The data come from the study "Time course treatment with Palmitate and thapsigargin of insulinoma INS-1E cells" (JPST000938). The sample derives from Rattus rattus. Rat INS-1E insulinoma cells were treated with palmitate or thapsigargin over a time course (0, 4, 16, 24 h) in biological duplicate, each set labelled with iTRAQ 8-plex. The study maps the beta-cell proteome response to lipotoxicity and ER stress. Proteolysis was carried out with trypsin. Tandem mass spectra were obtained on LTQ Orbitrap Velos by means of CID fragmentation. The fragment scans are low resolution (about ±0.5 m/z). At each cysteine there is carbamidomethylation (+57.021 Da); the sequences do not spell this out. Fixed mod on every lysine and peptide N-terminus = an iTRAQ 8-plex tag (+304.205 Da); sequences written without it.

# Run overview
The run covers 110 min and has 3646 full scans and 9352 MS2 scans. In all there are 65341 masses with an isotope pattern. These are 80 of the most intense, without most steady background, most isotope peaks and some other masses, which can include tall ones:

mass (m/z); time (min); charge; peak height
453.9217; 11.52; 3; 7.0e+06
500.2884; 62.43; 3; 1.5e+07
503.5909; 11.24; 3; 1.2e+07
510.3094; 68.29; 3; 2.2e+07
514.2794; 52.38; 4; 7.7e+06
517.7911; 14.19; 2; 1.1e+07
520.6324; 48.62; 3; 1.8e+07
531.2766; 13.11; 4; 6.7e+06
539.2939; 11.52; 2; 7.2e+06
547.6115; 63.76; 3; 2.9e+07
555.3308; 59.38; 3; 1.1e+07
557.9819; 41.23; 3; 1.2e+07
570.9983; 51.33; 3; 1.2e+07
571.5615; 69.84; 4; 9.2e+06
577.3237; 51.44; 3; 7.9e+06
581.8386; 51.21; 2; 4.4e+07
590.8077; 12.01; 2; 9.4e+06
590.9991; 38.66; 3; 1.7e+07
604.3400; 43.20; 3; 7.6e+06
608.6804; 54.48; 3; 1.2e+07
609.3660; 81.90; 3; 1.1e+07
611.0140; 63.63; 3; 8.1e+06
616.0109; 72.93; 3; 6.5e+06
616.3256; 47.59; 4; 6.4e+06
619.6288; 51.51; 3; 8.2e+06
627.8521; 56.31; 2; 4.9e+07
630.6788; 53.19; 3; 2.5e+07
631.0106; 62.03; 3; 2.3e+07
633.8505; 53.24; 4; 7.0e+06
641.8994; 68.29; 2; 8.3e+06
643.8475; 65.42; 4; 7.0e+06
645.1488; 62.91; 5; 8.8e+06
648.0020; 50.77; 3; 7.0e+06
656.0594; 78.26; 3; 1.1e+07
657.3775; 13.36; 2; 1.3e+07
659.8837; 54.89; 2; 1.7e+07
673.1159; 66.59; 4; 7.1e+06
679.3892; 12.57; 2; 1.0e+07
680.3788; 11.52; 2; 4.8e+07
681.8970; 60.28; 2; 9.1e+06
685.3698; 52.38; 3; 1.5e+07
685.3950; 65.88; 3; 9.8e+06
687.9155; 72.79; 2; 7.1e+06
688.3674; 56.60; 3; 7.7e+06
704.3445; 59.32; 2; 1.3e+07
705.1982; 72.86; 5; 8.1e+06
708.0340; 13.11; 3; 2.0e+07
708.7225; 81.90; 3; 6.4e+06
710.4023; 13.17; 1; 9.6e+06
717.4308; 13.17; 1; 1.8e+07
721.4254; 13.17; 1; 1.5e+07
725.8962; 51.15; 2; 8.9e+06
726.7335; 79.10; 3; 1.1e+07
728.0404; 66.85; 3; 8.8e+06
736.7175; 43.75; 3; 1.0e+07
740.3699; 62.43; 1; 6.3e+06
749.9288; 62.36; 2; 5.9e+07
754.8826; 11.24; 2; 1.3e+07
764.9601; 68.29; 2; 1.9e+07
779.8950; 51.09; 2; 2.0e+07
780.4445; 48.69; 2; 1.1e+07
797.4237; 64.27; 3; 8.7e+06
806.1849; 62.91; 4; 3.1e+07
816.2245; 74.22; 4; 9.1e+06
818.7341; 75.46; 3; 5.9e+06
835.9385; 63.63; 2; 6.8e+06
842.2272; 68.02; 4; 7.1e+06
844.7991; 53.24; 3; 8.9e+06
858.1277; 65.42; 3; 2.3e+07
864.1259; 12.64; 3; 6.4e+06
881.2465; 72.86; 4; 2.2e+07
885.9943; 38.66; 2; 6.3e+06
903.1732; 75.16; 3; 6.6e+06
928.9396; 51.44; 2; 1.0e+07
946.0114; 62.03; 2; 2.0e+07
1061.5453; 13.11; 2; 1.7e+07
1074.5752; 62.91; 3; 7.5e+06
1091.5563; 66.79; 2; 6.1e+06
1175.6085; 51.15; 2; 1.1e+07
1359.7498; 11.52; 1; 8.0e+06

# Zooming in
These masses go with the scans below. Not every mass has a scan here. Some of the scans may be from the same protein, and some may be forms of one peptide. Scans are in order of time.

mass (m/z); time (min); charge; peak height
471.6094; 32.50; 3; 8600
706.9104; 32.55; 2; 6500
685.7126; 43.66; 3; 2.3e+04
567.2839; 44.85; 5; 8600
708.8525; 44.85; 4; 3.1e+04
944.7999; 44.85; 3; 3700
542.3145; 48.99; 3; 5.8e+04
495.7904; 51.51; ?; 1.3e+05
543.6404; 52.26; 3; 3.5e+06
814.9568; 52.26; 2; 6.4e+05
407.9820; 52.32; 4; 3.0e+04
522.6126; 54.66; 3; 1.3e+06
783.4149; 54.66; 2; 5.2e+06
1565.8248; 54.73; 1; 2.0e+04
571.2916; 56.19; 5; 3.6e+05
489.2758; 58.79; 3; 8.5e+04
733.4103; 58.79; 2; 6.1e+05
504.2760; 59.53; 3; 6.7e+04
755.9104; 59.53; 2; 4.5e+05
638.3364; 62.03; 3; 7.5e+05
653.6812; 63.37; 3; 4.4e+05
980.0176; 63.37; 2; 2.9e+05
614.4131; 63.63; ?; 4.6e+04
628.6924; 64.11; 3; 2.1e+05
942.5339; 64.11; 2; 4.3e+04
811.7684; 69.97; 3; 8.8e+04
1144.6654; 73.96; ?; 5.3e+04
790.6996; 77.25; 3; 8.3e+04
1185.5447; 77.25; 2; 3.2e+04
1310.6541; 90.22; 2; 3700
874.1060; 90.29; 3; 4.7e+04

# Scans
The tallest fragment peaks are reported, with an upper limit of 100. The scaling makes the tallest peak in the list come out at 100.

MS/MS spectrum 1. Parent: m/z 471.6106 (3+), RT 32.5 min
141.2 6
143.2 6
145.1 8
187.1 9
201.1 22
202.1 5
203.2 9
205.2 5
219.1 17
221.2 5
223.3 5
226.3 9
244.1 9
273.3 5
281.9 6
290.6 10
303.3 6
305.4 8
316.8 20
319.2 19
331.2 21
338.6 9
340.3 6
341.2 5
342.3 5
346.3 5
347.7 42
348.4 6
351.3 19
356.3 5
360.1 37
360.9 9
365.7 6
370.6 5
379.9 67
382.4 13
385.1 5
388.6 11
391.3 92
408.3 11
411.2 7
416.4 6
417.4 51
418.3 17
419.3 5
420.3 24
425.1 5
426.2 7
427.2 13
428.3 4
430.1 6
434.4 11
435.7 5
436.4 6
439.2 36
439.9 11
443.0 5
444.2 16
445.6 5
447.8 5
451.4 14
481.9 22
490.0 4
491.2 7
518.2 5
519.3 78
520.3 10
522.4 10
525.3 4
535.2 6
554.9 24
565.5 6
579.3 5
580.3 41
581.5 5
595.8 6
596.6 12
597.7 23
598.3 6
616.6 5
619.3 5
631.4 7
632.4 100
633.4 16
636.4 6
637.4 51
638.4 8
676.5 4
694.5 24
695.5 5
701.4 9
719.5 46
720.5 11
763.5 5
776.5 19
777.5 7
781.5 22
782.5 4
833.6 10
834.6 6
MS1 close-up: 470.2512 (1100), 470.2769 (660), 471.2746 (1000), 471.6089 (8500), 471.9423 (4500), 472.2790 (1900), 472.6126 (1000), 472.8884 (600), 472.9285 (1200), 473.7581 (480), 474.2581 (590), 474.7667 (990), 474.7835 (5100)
Peaks accounted for:
451.4 → y1
226.3 → y1(2+)
580.3 → y2
637.4 → y3
319.2 → y3(2+)
694.5 → y4
347.7 → y4(2+)
781.5 → y5
391.3 → y5(2+)
447.8 → y6(2+)
420.3 → b1
519.3 → b2
632.4 → b3
719.5 → b4
360.1 → b4(2+)
776.5 → b5
833.6 → b6
417.4 → b6(2+)
481.9 → b7(2+)
619.3 → y3-H2O
701.4 → b4-H2O
351.3 → b4-H2O(2+)
379.9 → b5-H2O(2+)
408.3 → b6-H2O(2+)
520.3 → b2 M+1
581.5 → y2 M+1
633.4 → b3 M+1
638.4 → y3 M+1
695.5 → y4 M+1
720.5 → b4 M+1
777.5 → b5 M+1
782.5 → y5 M+1
834.6 → b6 M+1
Candidate sequences:
1) DVLSGGEK (0.99)
From: ATP-binding cassette sub-family D member 1 (Abcd1, D3ZHR2, Rattus norvegicus) (or a close relative)

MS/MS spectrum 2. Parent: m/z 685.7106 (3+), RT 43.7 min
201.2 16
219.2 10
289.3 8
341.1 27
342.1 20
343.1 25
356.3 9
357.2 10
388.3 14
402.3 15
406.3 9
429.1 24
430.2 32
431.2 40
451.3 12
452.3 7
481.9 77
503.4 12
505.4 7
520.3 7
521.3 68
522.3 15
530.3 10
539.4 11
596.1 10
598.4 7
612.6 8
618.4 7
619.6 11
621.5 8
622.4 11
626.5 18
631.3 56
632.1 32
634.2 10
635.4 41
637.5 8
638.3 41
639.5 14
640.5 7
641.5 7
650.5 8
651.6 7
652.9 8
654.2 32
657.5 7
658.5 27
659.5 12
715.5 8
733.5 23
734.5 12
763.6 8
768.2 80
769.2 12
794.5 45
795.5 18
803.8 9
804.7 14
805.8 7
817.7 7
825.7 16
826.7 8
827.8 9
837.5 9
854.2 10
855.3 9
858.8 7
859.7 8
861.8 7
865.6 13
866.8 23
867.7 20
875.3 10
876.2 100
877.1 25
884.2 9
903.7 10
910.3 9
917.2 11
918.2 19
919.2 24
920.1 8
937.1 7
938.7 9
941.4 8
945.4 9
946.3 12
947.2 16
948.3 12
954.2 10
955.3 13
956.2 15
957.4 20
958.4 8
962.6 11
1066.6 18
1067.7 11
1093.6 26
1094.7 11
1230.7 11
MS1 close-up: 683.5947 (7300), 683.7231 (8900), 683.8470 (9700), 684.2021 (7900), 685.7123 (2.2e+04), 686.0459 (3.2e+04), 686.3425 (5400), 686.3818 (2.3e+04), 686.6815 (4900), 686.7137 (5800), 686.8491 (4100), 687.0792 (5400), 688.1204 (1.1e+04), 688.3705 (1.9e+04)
Peaks accounted for:
289.3 → y3
402.3 → y4
530.3 → y5
962.6 → y6
481.9 → y6(2+)
539.4 → y7(2+)
596.1 → y8(2+)
631.3 → y9(2+)
768.2 → y12(2+)
825.7 → y13(2+)
406.3 → b1
521.3 → b2
794.5 → b5
865.6 → b6
1093.6 → b8
763.6 → b9(2+)
827.8 → b10(2+)
884.2 → b11(2+)
503.4 → b2-H2O
522.3 → b2 M+1
795.5 → b5 M+1
1094.7 → b8 M+1
Candidate sequences:
1) TDGTDAIDKQLGGR (0.99)
From: Similar to potassium channel tetramerisation domain containing 18 (Predicted), isoform CRA_a (Kctd18, A6IP46, Rattus norvegicus)

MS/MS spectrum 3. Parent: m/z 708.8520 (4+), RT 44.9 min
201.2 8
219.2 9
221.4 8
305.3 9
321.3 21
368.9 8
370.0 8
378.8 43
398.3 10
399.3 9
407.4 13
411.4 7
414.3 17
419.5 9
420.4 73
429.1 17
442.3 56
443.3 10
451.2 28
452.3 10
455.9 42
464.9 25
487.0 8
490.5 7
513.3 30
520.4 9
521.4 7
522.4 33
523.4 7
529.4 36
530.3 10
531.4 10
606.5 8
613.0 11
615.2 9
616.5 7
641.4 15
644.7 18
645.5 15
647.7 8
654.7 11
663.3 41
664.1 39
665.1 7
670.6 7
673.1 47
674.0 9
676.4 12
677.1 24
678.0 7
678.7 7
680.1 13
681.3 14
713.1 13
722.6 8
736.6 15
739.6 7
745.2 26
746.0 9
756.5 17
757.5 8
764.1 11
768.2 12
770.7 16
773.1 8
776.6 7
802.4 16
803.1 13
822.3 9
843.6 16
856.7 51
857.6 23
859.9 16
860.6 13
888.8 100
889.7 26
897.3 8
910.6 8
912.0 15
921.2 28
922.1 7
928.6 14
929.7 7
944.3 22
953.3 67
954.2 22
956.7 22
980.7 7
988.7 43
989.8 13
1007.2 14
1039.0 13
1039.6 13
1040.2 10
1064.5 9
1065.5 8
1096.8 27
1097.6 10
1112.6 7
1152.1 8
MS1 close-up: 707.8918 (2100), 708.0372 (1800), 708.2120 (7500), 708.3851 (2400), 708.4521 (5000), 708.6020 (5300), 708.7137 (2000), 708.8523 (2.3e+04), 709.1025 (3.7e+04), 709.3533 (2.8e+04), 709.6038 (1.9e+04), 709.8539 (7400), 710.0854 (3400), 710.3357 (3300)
Peaks accounted for:
736.6 → y3
368.9 → y3(2+)
745.2 → y9(2+)
802.4 → y10(2+)
859.9 → y11(2+)
888.8 → y12(2+)
953.3 → y13(2+)
988.7 → y14(2+)
1039.0 → y15(2+)
1096.8 → y16(2+)
442.3 → b1
513.3 → b2
641.4 → b3
321.3 → b3(2+)
756.5 → b4
378.8 → b4(2+)
928.6 → b6
464.9 → b6(2+)
529.4 → b7(2+)
673.1 → b10(2+)
722.6 → b11(2+)
773.1 → b12(2+)
910.6 → b6-H2O
414.3 → a1
443.3 → b1 M+1
757.5 → b4 M+1
929.7 → b6 M+1
Candidate sequences:
1) HAQDTAEGDDVTYM[+15.9949]LEKER (0.99)
From: CTTNBP2 N-terminal like (Cttnbp2nl, A0ABK0LXY2, Rattus norvegicus)

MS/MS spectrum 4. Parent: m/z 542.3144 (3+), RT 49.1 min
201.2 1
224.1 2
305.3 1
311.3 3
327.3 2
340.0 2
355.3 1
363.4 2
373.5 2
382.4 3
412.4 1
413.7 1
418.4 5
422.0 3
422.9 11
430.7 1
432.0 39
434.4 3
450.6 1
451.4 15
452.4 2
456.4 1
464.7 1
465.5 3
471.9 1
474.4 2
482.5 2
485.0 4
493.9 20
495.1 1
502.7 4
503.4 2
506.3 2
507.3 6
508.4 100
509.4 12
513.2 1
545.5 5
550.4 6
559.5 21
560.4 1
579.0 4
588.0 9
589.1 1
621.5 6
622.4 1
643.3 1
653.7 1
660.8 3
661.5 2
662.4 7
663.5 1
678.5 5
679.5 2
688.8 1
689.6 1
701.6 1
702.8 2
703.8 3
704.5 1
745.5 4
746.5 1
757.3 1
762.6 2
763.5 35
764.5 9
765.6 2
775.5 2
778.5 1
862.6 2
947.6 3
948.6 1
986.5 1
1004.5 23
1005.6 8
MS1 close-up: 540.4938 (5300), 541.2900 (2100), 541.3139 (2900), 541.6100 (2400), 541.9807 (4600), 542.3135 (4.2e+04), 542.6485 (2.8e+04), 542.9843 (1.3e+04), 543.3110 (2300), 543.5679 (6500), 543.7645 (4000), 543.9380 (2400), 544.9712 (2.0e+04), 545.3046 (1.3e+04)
Peaks accounted for:
451.4 → y1
508.4 → y2
621.5 → y3
311.3 → y3(2+)
678.5 → y4
340.0 → y4(2+)
862.6 → y6
432.0 → y6(2+)
482.5 → y7(2+)
418.4 → b1
662.4 → b3
763.5 → b4
947.6 → b6
1004.5 → b7
559.5 → b8(2+)
588.0 → b9(2+)
434.4 → y1-NH3
661.5 → y4-NH3
422.9 → y6-H2O(2+)
745.5 → b4-H2O
493.9 → b7-H2O(2+)
550.4 → b8-H2O(2+)
579.0 → b9-H2O(2+)
452.4 → y1 M+1
509.4 → y2 M+1
622.4 → y3 M+1
663.5 → b3 M+1
679.5 → y4 M+1
746.5 → b4-H2O M+1
764.5 → b4 M+1
948.6 → b6 M+1
1005.6 → b7 M+1
Candidate sequences:
1) LDETPSGIGK (0.99)
From: Chromobox 8 (Cbx8, A6HL67, Rattus norvegicus)

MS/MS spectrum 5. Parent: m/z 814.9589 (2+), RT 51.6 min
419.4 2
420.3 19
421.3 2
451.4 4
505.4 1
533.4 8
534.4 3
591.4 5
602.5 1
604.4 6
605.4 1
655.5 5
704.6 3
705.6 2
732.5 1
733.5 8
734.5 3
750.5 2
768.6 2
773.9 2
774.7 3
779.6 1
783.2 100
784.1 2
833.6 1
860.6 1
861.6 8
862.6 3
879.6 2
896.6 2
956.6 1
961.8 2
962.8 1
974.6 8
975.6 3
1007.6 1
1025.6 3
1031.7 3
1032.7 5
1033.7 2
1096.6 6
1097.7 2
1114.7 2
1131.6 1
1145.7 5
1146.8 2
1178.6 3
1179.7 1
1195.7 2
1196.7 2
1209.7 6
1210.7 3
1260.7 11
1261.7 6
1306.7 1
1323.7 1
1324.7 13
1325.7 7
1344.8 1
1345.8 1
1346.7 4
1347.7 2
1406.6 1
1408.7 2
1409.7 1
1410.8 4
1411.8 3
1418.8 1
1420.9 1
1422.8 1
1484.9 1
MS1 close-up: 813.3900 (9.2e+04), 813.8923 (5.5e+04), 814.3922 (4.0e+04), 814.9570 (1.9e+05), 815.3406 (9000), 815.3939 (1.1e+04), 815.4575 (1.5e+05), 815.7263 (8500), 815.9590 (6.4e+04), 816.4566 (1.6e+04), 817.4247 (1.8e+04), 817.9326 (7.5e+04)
Peaks accounted for:
451.4 → y1
655.5 → y3
768.6 → y4
896.6 → y5
1025.6 → y6
1096.6 → y7
1209.7 → y8
420.3 → b1
533.4 → b2
604.4 → b3
733.5 → b4
861.6 → b5
974.6 → b6
1031.7 → b7
1178.6 → b8
879.6 → y5-NH3
421.3 → b1 M+1
534.4 → b2 M+1
605.4 → b3 M+1
734.5 → b4 M+1
862.6 → b5 M+1
975.6 → b6 M+1
1097.7 → y7 M+1
1179.7 → b8 M+1
1210.7 → y8 M+1
Candidate sequences:
1) DIAEQLGM[+15.9949]K (0.99)
From: NADH dehydrogenase [ubiquinone] 1 alpha subcomplex subunit 10, mitochondrial (Ndufa10, Q561S0, Rattus norvegicus)

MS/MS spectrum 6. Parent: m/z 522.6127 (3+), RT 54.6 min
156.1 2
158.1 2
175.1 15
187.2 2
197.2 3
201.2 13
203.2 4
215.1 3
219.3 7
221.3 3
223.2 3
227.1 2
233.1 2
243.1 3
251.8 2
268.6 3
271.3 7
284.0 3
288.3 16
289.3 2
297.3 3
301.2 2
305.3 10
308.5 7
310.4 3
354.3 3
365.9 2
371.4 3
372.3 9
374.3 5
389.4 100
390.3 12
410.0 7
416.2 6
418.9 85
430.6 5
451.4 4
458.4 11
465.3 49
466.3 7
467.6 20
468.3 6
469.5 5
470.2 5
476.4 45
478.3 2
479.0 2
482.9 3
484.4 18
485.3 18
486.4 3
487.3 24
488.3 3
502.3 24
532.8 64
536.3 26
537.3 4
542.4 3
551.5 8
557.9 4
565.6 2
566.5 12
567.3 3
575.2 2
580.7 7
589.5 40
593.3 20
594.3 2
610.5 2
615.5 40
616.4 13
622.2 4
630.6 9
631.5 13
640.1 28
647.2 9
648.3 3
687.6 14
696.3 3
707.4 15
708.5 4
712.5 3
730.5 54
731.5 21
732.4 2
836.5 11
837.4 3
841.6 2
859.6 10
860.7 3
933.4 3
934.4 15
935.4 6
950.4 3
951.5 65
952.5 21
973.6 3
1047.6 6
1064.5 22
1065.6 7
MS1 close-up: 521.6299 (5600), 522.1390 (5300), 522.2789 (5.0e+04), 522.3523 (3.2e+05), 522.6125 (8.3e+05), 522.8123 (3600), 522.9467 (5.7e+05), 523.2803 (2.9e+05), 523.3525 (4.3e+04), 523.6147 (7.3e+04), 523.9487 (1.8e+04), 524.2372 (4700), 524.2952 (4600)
Peaks accounted for:
175.1 → y1
288.3 → y2
389.4 → y3
502.3 → y4
615.5 → y5
730.5 → y6
365.9 → y6(2+)
859.6 → y7
973.6 → y8
487.3 → y8(2+)
551.5 → y10(2+)
465.3 → b1
536.3 → b2
593.3 → b3
707.4 → b4
836.5 → b5
418.9 → b5(2+)
951.5 → b6
476.4 → b6(2+)
1064.5 → b7
532.8 → b7(2+)
589.5 → b8(2+)
640.1 → b9(2+)
158.1 → y1-NH3
271.3 → y2-NH3
372.3 → y3-NH3
484.4 → y4-H2O
485.3 → y4-NH3
933.4 → b6-H2O
934.4 → b6-NH3
687.6 → b10-H2O(2+)
390.3 → y3 M+1
466.3 → b1 M+1
486.4 → y4-NH3 M+1
537.3 → b2 M+1
594.3 → b3 M+1
616.4 → y5 M+1
708.5 → b4 M+1
731.5 → y6 M+1
837.4 → b5 M+1
860.7 → y7 M+1
935.4 → b6-NH3 M+1
952.5 → b6 M+1
1065.6 → b7 M+1
Candidate sequences:
1) CAGNEDIITLR (0.99)
From: Proliferating cell nuclear antigen (Pcna, P04961, Rattus norvegicus)

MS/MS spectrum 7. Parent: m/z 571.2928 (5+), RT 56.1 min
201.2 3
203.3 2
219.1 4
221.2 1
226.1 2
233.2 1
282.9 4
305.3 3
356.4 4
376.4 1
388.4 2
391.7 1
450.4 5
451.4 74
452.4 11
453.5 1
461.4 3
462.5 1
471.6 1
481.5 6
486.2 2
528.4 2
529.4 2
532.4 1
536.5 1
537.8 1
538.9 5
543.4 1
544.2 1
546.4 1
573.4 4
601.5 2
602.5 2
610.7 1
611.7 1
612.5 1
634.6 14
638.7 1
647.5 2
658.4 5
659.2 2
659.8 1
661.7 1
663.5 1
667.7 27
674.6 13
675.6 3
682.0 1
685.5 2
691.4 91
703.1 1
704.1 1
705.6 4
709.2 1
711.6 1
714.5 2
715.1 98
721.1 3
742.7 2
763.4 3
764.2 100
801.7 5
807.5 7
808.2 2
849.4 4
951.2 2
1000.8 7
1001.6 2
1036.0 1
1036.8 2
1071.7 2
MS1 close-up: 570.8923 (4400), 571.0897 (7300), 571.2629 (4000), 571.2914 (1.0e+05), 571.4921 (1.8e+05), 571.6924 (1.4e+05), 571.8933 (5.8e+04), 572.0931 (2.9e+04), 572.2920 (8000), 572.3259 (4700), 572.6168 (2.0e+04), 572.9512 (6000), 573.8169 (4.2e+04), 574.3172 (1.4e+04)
Peaks accounted for:
451.4 → y1
282.9 → y2(2+)
356.4 → y3(2+)
849.4 → b6
674.6 → b10(2+)
951.2 → b15(2+)
1000.8 → b16(2+)
667.7 → b16(3+)
691.4 → b17(3+)
1071.7 → b18(2+)
715.1 → b18(3+)
764.2 → b19(3+)
634.6 → y9(2+) or b15(3+)
452.4 → y1 M+1
Candidate sequences:
1) ATGEADVHFDTHEDAVAAM[+15.9949]LK (0.99)
From: G-rich sequence factor 1 (Grsf1, A0A8I6G4I5, Rattus norvegicus)

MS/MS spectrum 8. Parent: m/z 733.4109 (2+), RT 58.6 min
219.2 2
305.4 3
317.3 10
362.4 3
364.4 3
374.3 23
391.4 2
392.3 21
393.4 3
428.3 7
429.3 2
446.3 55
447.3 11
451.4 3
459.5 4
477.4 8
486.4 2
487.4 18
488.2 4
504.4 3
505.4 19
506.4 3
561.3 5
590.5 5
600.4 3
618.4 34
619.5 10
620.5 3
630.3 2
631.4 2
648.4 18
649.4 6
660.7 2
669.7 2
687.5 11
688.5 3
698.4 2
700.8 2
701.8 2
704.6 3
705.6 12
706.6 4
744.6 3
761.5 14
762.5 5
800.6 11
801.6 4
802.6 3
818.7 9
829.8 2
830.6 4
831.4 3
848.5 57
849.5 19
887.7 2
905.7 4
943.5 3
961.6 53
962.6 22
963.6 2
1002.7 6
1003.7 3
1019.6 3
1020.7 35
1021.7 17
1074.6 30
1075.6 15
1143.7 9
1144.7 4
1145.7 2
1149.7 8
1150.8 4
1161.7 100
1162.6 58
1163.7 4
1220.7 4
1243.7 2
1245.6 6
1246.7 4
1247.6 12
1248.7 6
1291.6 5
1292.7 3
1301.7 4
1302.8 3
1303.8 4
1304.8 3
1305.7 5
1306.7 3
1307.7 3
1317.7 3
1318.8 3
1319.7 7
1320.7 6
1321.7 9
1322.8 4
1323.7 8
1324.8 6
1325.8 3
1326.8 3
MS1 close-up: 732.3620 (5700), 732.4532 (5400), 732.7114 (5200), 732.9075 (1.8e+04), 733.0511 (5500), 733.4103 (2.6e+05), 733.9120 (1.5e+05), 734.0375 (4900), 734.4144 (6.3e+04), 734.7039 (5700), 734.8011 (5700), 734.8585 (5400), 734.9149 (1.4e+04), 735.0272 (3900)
Peaks accounted for:
317.3 → y3
446.3 → y4
561.3 → y5
648.4 → y6
761.5 → y7
848.5 → y8
961.6 → y9
1074.6 → y10
392.3 → b1
505.4 → b2
618.4 → b3
705.6 → b4
818.7 → b5
905.7 → b6
1020.7 → b7
1149.7 → b8
1220.7 → b9
428.3 → y4-H2O
630.3 → y6-H2O
631.4 → y6-NH3
830.6 → y8-H2O
943.5 → y9-H2O
487.4 → b2-H2O
600.4 → b3-H2O
687.5 → b4-H2O
800.6 → b5-H2O
887.7 → b6-H2O
1002.7 → b7-H2O
477.4 → a2
590.5 → a3
393.4 → b1 M+1
447.3 → y4 M+1
488.2 → b2-H2O M+1
506.4 → b2 M+1
619.5 → b3 M+1
649.4 → y6 M+1
688.5 → b4-H2O M+1
706.6 → b4 M+1
762.5 → y7 M+1
801.6 → b5-H2O M+1
849.5 → y8 M+1
962.6 → y9 M+1
1003.7 → b7-H2O M+1
1021.7 → b7 M+1
1075.6 → y10 M+1
1150.8 → b8 M+1
Candidate sequences:
1) SILSISDEAAR (0.99)
From: Cysteine--tRNA ligase, cytoplasmic (Cars1, A6HYC6, Rattus norvegicus)

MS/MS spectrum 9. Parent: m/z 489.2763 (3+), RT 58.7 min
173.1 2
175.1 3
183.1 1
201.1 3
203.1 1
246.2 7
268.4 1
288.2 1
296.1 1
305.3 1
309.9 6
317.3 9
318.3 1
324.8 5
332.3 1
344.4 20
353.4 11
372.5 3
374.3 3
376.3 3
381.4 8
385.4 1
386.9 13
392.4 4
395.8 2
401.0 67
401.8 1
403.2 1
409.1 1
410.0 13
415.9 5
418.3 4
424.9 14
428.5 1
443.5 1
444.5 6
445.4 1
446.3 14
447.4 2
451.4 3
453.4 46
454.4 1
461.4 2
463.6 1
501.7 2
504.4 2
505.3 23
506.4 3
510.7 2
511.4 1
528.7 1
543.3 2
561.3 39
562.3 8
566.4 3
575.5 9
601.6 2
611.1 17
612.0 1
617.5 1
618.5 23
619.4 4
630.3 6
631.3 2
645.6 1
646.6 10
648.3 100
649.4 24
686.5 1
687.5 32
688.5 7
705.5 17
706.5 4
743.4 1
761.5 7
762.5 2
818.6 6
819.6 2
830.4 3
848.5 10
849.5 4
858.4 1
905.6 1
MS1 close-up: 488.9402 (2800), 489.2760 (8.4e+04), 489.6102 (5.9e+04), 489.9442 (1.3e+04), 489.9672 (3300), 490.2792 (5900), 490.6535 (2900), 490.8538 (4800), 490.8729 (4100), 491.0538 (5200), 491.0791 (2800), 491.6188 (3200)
Same neutral mass as scan 8, at another charge and at about the same time. Shared peaks include scan 8's b4, b5, y3, y4, y5, y6, y7 and y8.
Peaks accounted for:
175.1 → y1
246.2 → y2
317.3 → y3
446.3 → y4
561.3 → y5
648.3 → y6
324.8 → y6(2+)
761.5 → y7
381.4 → y7(2+)
848.5 → y8
424.9 → y8(2+)
392.4 → b1
505.3 → b2
618.5 → b3
705.5 → b4
353.4 → b4(2+)
818.6 → b5
410.0 → b5(2+)
453.4 → b6(2+)
575.5 → b8(2+)
611.1 → b9(2+)
646.6 → b10(2+)
543.3 → y5-H2O
630.3 → y6-H2O
830.4 → y8-H2O
687.5 → b4-H2O
401.0 → b5-H2O(2+)
566.4 → b8-H2O(2+)
447.4 → y4 M+1
506.4 → b2 M+1
562.3 → y5 M+1
619.4 → b3 M+1
649.4 → y6 M+1
688.5 → b4-H2O M+1
706.5 → b4 M+1
762.5 → y7 M+1
819.6 → b5 M+1
849.5 → y8 M+1
Candidate sequences:
1) SILSISDEAAR (0.99)
From: Cysteine--tRNA ligase, cytoplasmic (Cars1, A6HYC6, Rattus norvegicus)

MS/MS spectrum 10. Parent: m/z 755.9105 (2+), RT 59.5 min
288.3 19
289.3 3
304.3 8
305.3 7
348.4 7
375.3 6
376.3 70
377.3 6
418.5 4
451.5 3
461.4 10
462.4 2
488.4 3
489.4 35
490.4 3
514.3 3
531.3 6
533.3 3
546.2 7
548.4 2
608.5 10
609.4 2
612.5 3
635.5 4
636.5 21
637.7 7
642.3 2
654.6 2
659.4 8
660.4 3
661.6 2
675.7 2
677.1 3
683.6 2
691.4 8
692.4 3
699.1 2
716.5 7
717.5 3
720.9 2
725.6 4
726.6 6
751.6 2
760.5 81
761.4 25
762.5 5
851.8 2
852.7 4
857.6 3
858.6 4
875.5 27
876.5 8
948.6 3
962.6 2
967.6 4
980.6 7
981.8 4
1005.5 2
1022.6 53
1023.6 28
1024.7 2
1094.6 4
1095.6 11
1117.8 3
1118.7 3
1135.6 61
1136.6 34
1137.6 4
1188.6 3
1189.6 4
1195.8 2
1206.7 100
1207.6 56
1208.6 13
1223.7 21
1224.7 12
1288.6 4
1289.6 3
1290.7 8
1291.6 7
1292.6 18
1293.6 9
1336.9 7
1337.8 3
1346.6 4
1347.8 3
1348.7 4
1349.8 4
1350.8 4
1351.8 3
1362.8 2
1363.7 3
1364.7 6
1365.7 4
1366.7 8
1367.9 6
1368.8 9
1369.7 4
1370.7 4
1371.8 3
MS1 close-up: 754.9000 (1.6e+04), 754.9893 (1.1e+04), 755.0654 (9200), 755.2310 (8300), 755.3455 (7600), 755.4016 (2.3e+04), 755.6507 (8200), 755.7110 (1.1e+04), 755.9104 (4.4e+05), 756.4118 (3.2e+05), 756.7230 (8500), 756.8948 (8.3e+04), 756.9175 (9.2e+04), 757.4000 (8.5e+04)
Peaks accounted for:
288.3 → y2
531.3 → y4
659.4 → y5
760.5 → y6
875.5 → y7
1022.6 → y8
1135.6 → y9
376.3 → b1
489.4 → b2
636.5 → b3
751.6 → b4
852.7 → b5
980.6 → b6
1094.6 → b7
1223.7 → b8
1336.9 → b9
514.3 → y4-NH3
642.3 → y5-NH3
857.6 → y7-H2O
1005.5 → y8-NH3
962.6 → b6-H2O
1206.7 → b8-NH3
348.4 → a1
461.4 → a2
608.5 → a3
377.3 → b1 M+1
490.4 → b2 M+1
637.7 → b3 M+1
660.4 → y5 M+1
761.4 → y6 M+1
876.5 → y7 M+1
981.8 → b6 M+1
1023.6 → y8 M+1
1136.6 → y9 M+1
1207.6 → b8-NH3 M+1
1224.7 → b8 M+1
1337.8 → b9 M+1
Candidate sequences:
1) ALFDTQNELR (0.99)
From: Bifunctional heparan sulfate N-deacetylase/N-sulfotransferase 1 (Ndst1, Q02353, Rattus norvegicus)

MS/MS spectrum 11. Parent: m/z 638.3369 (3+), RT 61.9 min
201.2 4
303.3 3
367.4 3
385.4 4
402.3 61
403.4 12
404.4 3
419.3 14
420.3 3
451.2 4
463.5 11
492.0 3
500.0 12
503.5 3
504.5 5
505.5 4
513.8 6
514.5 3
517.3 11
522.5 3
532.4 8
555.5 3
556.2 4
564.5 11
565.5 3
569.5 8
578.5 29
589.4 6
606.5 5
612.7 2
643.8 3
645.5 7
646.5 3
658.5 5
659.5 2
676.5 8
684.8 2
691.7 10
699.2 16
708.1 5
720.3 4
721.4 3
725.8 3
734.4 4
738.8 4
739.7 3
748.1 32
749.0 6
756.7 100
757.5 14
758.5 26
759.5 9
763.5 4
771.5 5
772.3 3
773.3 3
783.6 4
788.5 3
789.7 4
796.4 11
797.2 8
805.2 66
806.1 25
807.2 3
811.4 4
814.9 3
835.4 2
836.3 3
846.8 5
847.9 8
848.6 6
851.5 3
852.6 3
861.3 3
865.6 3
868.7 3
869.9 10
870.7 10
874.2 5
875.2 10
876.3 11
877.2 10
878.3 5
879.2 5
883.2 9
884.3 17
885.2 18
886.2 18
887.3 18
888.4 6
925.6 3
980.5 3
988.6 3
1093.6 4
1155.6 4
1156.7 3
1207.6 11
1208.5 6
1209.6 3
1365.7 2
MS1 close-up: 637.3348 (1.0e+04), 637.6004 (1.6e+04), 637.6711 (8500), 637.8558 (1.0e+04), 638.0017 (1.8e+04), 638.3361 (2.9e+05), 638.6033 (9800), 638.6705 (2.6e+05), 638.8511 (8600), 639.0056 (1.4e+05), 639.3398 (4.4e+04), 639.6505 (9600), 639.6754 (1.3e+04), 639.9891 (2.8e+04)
Peaks accounted for: none made
Candidate sequences: not identified

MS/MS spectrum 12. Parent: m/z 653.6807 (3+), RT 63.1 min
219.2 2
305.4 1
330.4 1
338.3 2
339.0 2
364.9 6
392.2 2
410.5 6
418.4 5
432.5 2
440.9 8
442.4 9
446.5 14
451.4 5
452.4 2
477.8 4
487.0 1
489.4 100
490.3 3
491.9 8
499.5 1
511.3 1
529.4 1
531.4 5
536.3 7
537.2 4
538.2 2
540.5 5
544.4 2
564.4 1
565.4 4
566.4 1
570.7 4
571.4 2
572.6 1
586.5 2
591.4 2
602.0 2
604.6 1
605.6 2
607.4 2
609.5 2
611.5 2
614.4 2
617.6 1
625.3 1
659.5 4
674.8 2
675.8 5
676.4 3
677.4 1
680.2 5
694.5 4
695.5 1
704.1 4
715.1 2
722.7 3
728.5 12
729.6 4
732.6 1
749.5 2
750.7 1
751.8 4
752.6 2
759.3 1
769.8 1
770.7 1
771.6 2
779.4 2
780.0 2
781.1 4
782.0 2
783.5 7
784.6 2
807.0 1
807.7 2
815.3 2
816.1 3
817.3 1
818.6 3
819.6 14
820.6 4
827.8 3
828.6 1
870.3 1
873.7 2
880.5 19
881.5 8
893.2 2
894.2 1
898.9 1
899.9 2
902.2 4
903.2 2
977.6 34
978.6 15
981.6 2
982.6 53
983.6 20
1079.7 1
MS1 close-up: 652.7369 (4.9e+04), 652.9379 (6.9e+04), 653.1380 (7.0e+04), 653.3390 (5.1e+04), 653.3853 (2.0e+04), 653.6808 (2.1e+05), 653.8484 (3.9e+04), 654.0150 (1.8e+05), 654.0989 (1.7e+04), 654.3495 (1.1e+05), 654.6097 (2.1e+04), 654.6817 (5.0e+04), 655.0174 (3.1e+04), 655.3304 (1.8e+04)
Peaks accounted for:
442.4 → y4
783.5 → y7
880.5 → y8
440.9 → y8(2+)
977.6 → y9
489.4 → y9(2+)
771.6 → y13(2+)
418.4 → b1
531.4 → b2
659.5 → b3
819.6 → b4
982.6 → b5
491.9 → b5(2+)
893.2 → b13(2+)
784.6 → y7 M+1
820.6 → b4 M+1
881.5 → y8 M+1
978.6 → y9 M+1
983.6 → b5 M+1
Candidate sequences:
1) LLQCYPPPEDPAVR (0.99)
From: AP-2 complex subunit alpha (Ap2a2, Q66HM2, Rattus norvegicus)

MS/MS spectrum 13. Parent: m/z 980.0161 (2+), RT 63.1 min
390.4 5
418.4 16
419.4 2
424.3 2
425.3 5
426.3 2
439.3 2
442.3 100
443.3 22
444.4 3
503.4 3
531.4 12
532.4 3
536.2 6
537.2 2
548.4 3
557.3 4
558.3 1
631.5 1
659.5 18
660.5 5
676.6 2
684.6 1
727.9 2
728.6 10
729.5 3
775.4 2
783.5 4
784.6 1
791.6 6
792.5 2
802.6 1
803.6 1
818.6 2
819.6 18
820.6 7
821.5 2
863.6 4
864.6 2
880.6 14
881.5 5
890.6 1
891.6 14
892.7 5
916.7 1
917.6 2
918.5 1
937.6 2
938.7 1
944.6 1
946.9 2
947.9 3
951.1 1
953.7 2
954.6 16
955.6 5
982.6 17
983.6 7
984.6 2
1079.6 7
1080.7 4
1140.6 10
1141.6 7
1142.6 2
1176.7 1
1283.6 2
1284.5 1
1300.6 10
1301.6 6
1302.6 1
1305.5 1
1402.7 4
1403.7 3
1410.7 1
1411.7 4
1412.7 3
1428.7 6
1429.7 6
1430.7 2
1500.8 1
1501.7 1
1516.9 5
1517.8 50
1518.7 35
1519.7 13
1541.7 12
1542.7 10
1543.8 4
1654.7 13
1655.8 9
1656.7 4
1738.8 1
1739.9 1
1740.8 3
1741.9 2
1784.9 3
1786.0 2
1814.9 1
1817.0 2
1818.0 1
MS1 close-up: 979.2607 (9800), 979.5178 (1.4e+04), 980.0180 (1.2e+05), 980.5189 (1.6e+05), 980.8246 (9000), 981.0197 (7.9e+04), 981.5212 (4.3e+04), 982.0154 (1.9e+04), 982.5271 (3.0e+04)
The same neutral mass as scan 12, in a different charge state and at about the same time. The peaks in common include that scan's b1, b2, b3, b4, b5, y4, y7 and y8.
Peaks accounted for:
442.3 → y4
557.3 → y5
783.5 → y7
880.6 → y8
1140.6 → y10
1300.6 → y11
1428.7 → y12
1541.7 → y13
418.4 → b1
531.4 → b2
659.5 → b3
819.6 → b4
982.6 → b5
1079.6 → b6
1176.7 → b7
1402.7 → b9
1517.8 → b10
1784.9 → b13
425.3 → y4-NH3
1411.7 → y12-NH3
390.4 → a1
503.4 → a2
791.6 → a4
954.6 → a5
419.4 → b1 M+1
426.3 → y4-NH3 M+1
443.3 → y4 M+1
532.4 → b2 M+1
558.3 → y5 M+1
660.5 → b3 M+1
784.6 → y7 M+1
820.6 → b4 M+1
881.5 → y8 M+1
983.6 → b5 M+1
1080.7 → b6 M+1
1141.6 → y10 M+1
1301.6 → y11 M+1
1403.7 → b9 M+1
1412.7 → y12-NH3 M+1
1429.7 → y12 M+1
1518.7 → b10 M+1
1542.7 → y13 M+1
1786.0 → b13 M+1
Candidate sequences:
1) LLQCYPPPEDPAVR (0.99)
From: AP-2 complex subunit alpha (Ap2a2, Q66HM2, Rattus norvegicus)

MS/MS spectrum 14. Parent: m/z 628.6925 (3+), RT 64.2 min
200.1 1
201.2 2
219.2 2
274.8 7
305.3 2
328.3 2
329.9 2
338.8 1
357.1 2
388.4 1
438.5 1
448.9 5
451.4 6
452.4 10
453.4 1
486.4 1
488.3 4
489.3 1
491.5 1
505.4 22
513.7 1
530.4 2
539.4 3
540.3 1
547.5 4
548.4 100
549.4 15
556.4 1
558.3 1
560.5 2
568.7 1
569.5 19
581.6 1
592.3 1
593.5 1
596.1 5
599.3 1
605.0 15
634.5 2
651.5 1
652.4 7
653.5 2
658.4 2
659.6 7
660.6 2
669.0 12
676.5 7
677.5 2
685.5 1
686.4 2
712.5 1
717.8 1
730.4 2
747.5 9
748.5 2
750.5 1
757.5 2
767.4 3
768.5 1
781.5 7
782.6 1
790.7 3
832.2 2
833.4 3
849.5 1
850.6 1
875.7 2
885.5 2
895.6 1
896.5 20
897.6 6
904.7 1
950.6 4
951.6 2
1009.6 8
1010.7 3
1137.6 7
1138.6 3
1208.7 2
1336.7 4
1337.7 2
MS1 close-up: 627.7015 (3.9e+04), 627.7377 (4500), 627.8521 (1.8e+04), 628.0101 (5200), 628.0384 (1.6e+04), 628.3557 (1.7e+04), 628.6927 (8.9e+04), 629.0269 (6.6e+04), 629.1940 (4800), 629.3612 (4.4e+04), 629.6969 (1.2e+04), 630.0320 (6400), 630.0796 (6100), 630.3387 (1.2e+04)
Peaks accounted for:
451.4 → y1
548.4 → y2
274.8 → y2(2+)
676.5 → y3
747.5 → y4
452.4 → b1
539.4 → b2
652.4 → b3
781.5 → b4
896.5 → b5
448.9 → b5(2+)
1009.6 → b6
505.4 → b6(2+)
1137.6 → b7
569.5 → b7(2+)
1208.7 → b8
605.0 → b8(2+)
1336.7 → b9
669.0 → b9(2+)
659.6 → y3-NH3
596.1 → b8-H2O(2+)
453.4 → b1 M+1
540.3 → b2 M+1
549.4 → y2 M+1
653.5 → b3 M+1
660.6 → y3-NH3 M+1
677.5 → y3 M+1
748.5 → y4 M+1
782.6 → b4 M+1
897.6 → b5 M+1
1010.7 → b6 M+1
1138.6 → b7 M+1
1337.7 → b9 M+1
Candidate sequences:
1) FSIEDLQAQPK (0.99)
From: Thymocyte nuclear protein 1 (Thyn1, Q6P3E0, Rattus norvegicus)

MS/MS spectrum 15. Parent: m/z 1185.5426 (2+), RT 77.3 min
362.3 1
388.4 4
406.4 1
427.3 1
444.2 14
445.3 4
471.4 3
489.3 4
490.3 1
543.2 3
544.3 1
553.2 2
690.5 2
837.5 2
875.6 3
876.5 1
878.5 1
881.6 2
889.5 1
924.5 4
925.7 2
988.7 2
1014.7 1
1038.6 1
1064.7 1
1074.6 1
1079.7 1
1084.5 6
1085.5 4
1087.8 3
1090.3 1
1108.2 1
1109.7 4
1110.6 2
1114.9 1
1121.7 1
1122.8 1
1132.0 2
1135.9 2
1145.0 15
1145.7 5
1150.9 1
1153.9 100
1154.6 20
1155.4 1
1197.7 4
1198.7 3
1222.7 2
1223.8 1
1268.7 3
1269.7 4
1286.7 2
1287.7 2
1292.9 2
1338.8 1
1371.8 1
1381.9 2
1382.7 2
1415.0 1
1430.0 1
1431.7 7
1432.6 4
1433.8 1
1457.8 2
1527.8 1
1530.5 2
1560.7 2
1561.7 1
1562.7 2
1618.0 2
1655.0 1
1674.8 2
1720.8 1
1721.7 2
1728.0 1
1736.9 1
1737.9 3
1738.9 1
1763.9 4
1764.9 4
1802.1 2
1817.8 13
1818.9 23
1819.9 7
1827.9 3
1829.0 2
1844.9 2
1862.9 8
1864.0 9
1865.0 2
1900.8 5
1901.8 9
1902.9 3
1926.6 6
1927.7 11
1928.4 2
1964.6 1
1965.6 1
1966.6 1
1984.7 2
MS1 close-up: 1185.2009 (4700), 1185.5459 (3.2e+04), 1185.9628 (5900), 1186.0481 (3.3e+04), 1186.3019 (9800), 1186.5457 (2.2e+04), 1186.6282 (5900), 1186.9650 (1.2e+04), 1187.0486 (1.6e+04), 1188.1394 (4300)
Peaks accounted for:
444.2 → y4
690.5 → y6
837.5 → y7
924.5 → y8
1197.7 → y10
1431.7 → y12
1817.8 → y15
1286.7 → b8
1827.9 → b12
1145.7 → a7
445.3 → y4 M+1
1198.7 → y10 M+1
1432.6 → y12 M+1
1829.0 → b12 M+1
Candidate sequences:
1) TM[+15.9949]PCEYALCSFFVPGDR (0.90)
From: WD repeat-containing protein 3 (Wdr3, A6K3F8, Rattus norvegicus)

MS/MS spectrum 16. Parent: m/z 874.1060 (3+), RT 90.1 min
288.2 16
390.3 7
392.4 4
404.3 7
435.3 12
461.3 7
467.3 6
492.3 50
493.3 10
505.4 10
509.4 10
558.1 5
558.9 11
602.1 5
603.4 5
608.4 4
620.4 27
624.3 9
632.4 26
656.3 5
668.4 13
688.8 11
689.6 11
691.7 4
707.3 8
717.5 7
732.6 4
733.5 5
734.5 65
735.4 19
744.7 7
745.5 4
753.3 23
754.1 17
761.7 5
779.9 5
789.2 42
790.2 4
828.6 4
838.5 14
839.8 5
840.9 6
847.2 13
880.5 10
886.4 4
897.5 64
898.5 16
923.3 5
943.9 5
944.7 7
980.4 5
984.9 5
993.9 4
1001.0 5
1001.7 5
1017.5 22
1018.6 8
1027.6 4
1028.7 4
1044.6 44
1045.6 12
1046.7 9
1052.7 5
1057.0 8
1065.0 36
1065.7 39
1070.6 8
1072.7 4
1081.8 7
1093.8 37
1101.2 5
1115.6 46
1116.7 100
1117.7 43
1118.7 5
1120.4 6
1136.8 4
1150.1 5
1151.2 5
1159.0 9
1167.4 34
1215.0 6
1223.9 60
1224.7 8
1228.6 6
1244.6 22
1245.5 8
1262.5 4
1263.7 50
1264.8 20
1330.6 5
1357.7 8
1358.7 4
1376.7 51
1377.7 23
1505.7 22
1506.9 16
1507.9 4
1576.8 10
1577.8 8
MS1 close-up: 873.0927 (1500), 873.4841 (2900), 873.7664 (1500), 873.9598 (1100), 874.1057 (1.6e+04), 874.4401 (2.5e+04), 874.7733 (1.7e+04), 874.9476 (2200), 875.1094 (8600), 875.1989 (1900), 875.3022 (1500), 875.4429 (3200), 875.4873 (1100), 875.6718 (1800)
Peaks accounted for:
288.2 → y2
435.3 → y3
492.3 → y4
620.4 → y5
734.5 → y6
897.5 → y7
1044.6 → y8
1115.6 → y9
1244.6 → y10
1357.7 → y11
392.4 → b1
505.4 → b2
668.4 → b3
1017.5 → b6
509.4 → b6(2+)
1116.7 → b7
1263.7 → b8
632.4 → b8(2+)
1376.7 → b9
688.8 → b9(2+)
1505.7 → b10
1576.8 → b11
789.2 → b11(2+)
1065.0 → b15(2+)
1093.8 → b16(2+)
1167.4 → b17(2+)
1223.9 → b18(2+)
603.4 → y5-NH3
717.5 → y6-NH3
880.5 → y7-NH3
779.9 → b11-H2O(2+)
753.3 → y12(2+) or b10(2+)
493.3 → y4 M+1
735.4 → y6 M+1
898.5 → y7 M+1
1018.6 → b6 M+1
1045.6 → y8 M+1
1117.7 → b7 M+1
1245.5 → y10 M+1
1264.8 → b8 M+1
1377.7 → b9 M+1
1506.9 → b10 M+1
1577.8 → b11 M+1
Candidate sequences:
1) SIYSDFVFLEAM[+15.9949]YNQGFIR (0.99)
From: NADH dehydrogenase [ubiquinone] 1 alpha subcomplex subunit 10, mitochondrial (Ndufa10, Q561S0, Rattus norvegicus)

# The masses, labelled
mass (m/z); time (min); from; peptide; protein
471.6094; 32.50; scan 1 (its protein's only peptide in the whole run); DVLSGGEK; Abcd1 (or a close relative) (rests on one peptide)
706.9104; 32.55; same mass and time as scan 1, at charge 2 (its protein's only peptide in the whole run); DVLSGGEK; Abcd1 (or a close relative) (rests on one peptide)
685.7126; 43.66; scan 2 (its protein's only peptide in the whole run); TDGTDAIDKQLGGR; Kctd18 (rests on one peptide)
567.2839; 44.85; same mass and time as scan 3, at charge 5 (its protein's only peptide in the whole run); HAQDTAEGDDVTYM[+15.9949]LEKER; Cttnbp2nl (rests on one peptide)
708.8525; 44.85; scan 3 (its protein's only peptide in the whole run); HAQDTAEGDDVTYM[+15.9949]LEKER; Cttnbp2nl (rests on one peptide)
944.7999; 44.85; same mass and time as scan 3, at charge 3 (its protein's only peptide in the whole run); HAQDTAEGDDVTYM[+15.9949]LEKER; Cttnbp2nl (rests on one peptide)
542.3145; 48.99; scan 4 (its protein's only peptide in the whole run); LDETPSGIGK; Cbx8 (rests on one peptide)
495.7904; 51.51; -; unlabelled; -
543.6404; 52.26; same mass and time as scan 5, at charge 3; DIAEQLGM[+15.9949]K; Ndufa10
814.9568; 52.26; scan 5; DIAEQLGM[+15.9949]K; Ndufa10
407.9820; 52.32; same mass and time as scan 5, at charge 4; DIAEQLGM[+15.9949]K; Ndufa10
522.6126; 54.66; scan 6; CAGNEDIITLR; Pcna
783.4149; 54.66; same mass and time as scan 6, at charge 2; CAGNEDIITLR; Pcna
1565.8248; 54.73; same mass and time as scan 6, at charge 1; CAGNEDIITLR; Pcna
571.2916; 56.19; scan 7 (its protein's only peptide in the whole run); ATGEADVHFDTHEDAVAAM[+15.9949]LK; Grsf1 (rests on one peptide)
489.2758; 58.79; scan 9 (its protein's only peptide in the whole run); SILSISDEAAR; Cars1 (rests on one peptide)
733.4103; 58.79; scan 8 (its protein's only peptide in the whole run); SILSISDEAAR; Cars1 (rests on one peptide)
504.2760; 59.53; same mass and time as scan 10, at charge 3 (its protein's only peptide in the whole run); ALFDTQNELR; Ndst1 (rests on one peptide)
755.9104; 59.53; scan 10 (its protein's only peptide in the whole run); ALFDTQNELR; Ndst1 (rests on one peptide)
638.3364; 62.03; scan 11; unlabelled; -
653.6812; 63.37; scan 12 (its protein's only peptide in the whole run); LLQCYPPPEDPAVR; Ap2a2 (rests on one peptide)
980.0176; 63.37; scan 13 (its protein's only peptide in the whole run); LLQCYPPPEDPAVR; Ap2a2 (rests on one peptide)
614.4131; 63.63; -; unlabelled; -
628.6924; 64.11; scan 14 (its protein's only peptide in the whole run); FSIEDLQAQPK; Thyn1 (rests on one peptide)
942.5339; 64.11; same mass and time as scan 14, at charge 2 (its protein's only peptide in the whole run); FSIEDLQAQPK; Thyn1 (rests on one peptide)
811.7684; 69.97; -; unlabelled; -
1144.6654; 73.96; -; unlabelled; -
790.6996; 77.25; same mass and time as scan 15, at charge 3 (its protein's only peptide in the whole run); TM[+15.9949]PCEYALCSFFVPGDR; Wdr3 (rests on one peptide)
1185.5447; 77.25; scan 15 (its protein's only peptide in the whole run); TM[+15.9949]PCEYALCSFFVPGDR; Wdr3 (rests on one peptide)
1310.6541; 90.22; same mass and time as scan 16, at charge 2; SIYSDFVFLEAM[+15.9949]YNQGFIR; Ndufa10
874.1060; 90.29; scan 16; SIYSDFVFLEAM[+15.9949]YNQGFIR; Ndufa10

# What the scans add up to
- Scans 5 and 16: 2 peptides of NADH dehydrogenase [ubiquinone] 1 alpha subcomplex subunit 10, mitochondrial (Ndufa10, Q561S0, Rattus norvegicus). These scans cover residues 76-84 and 162-180 of its 355 residues.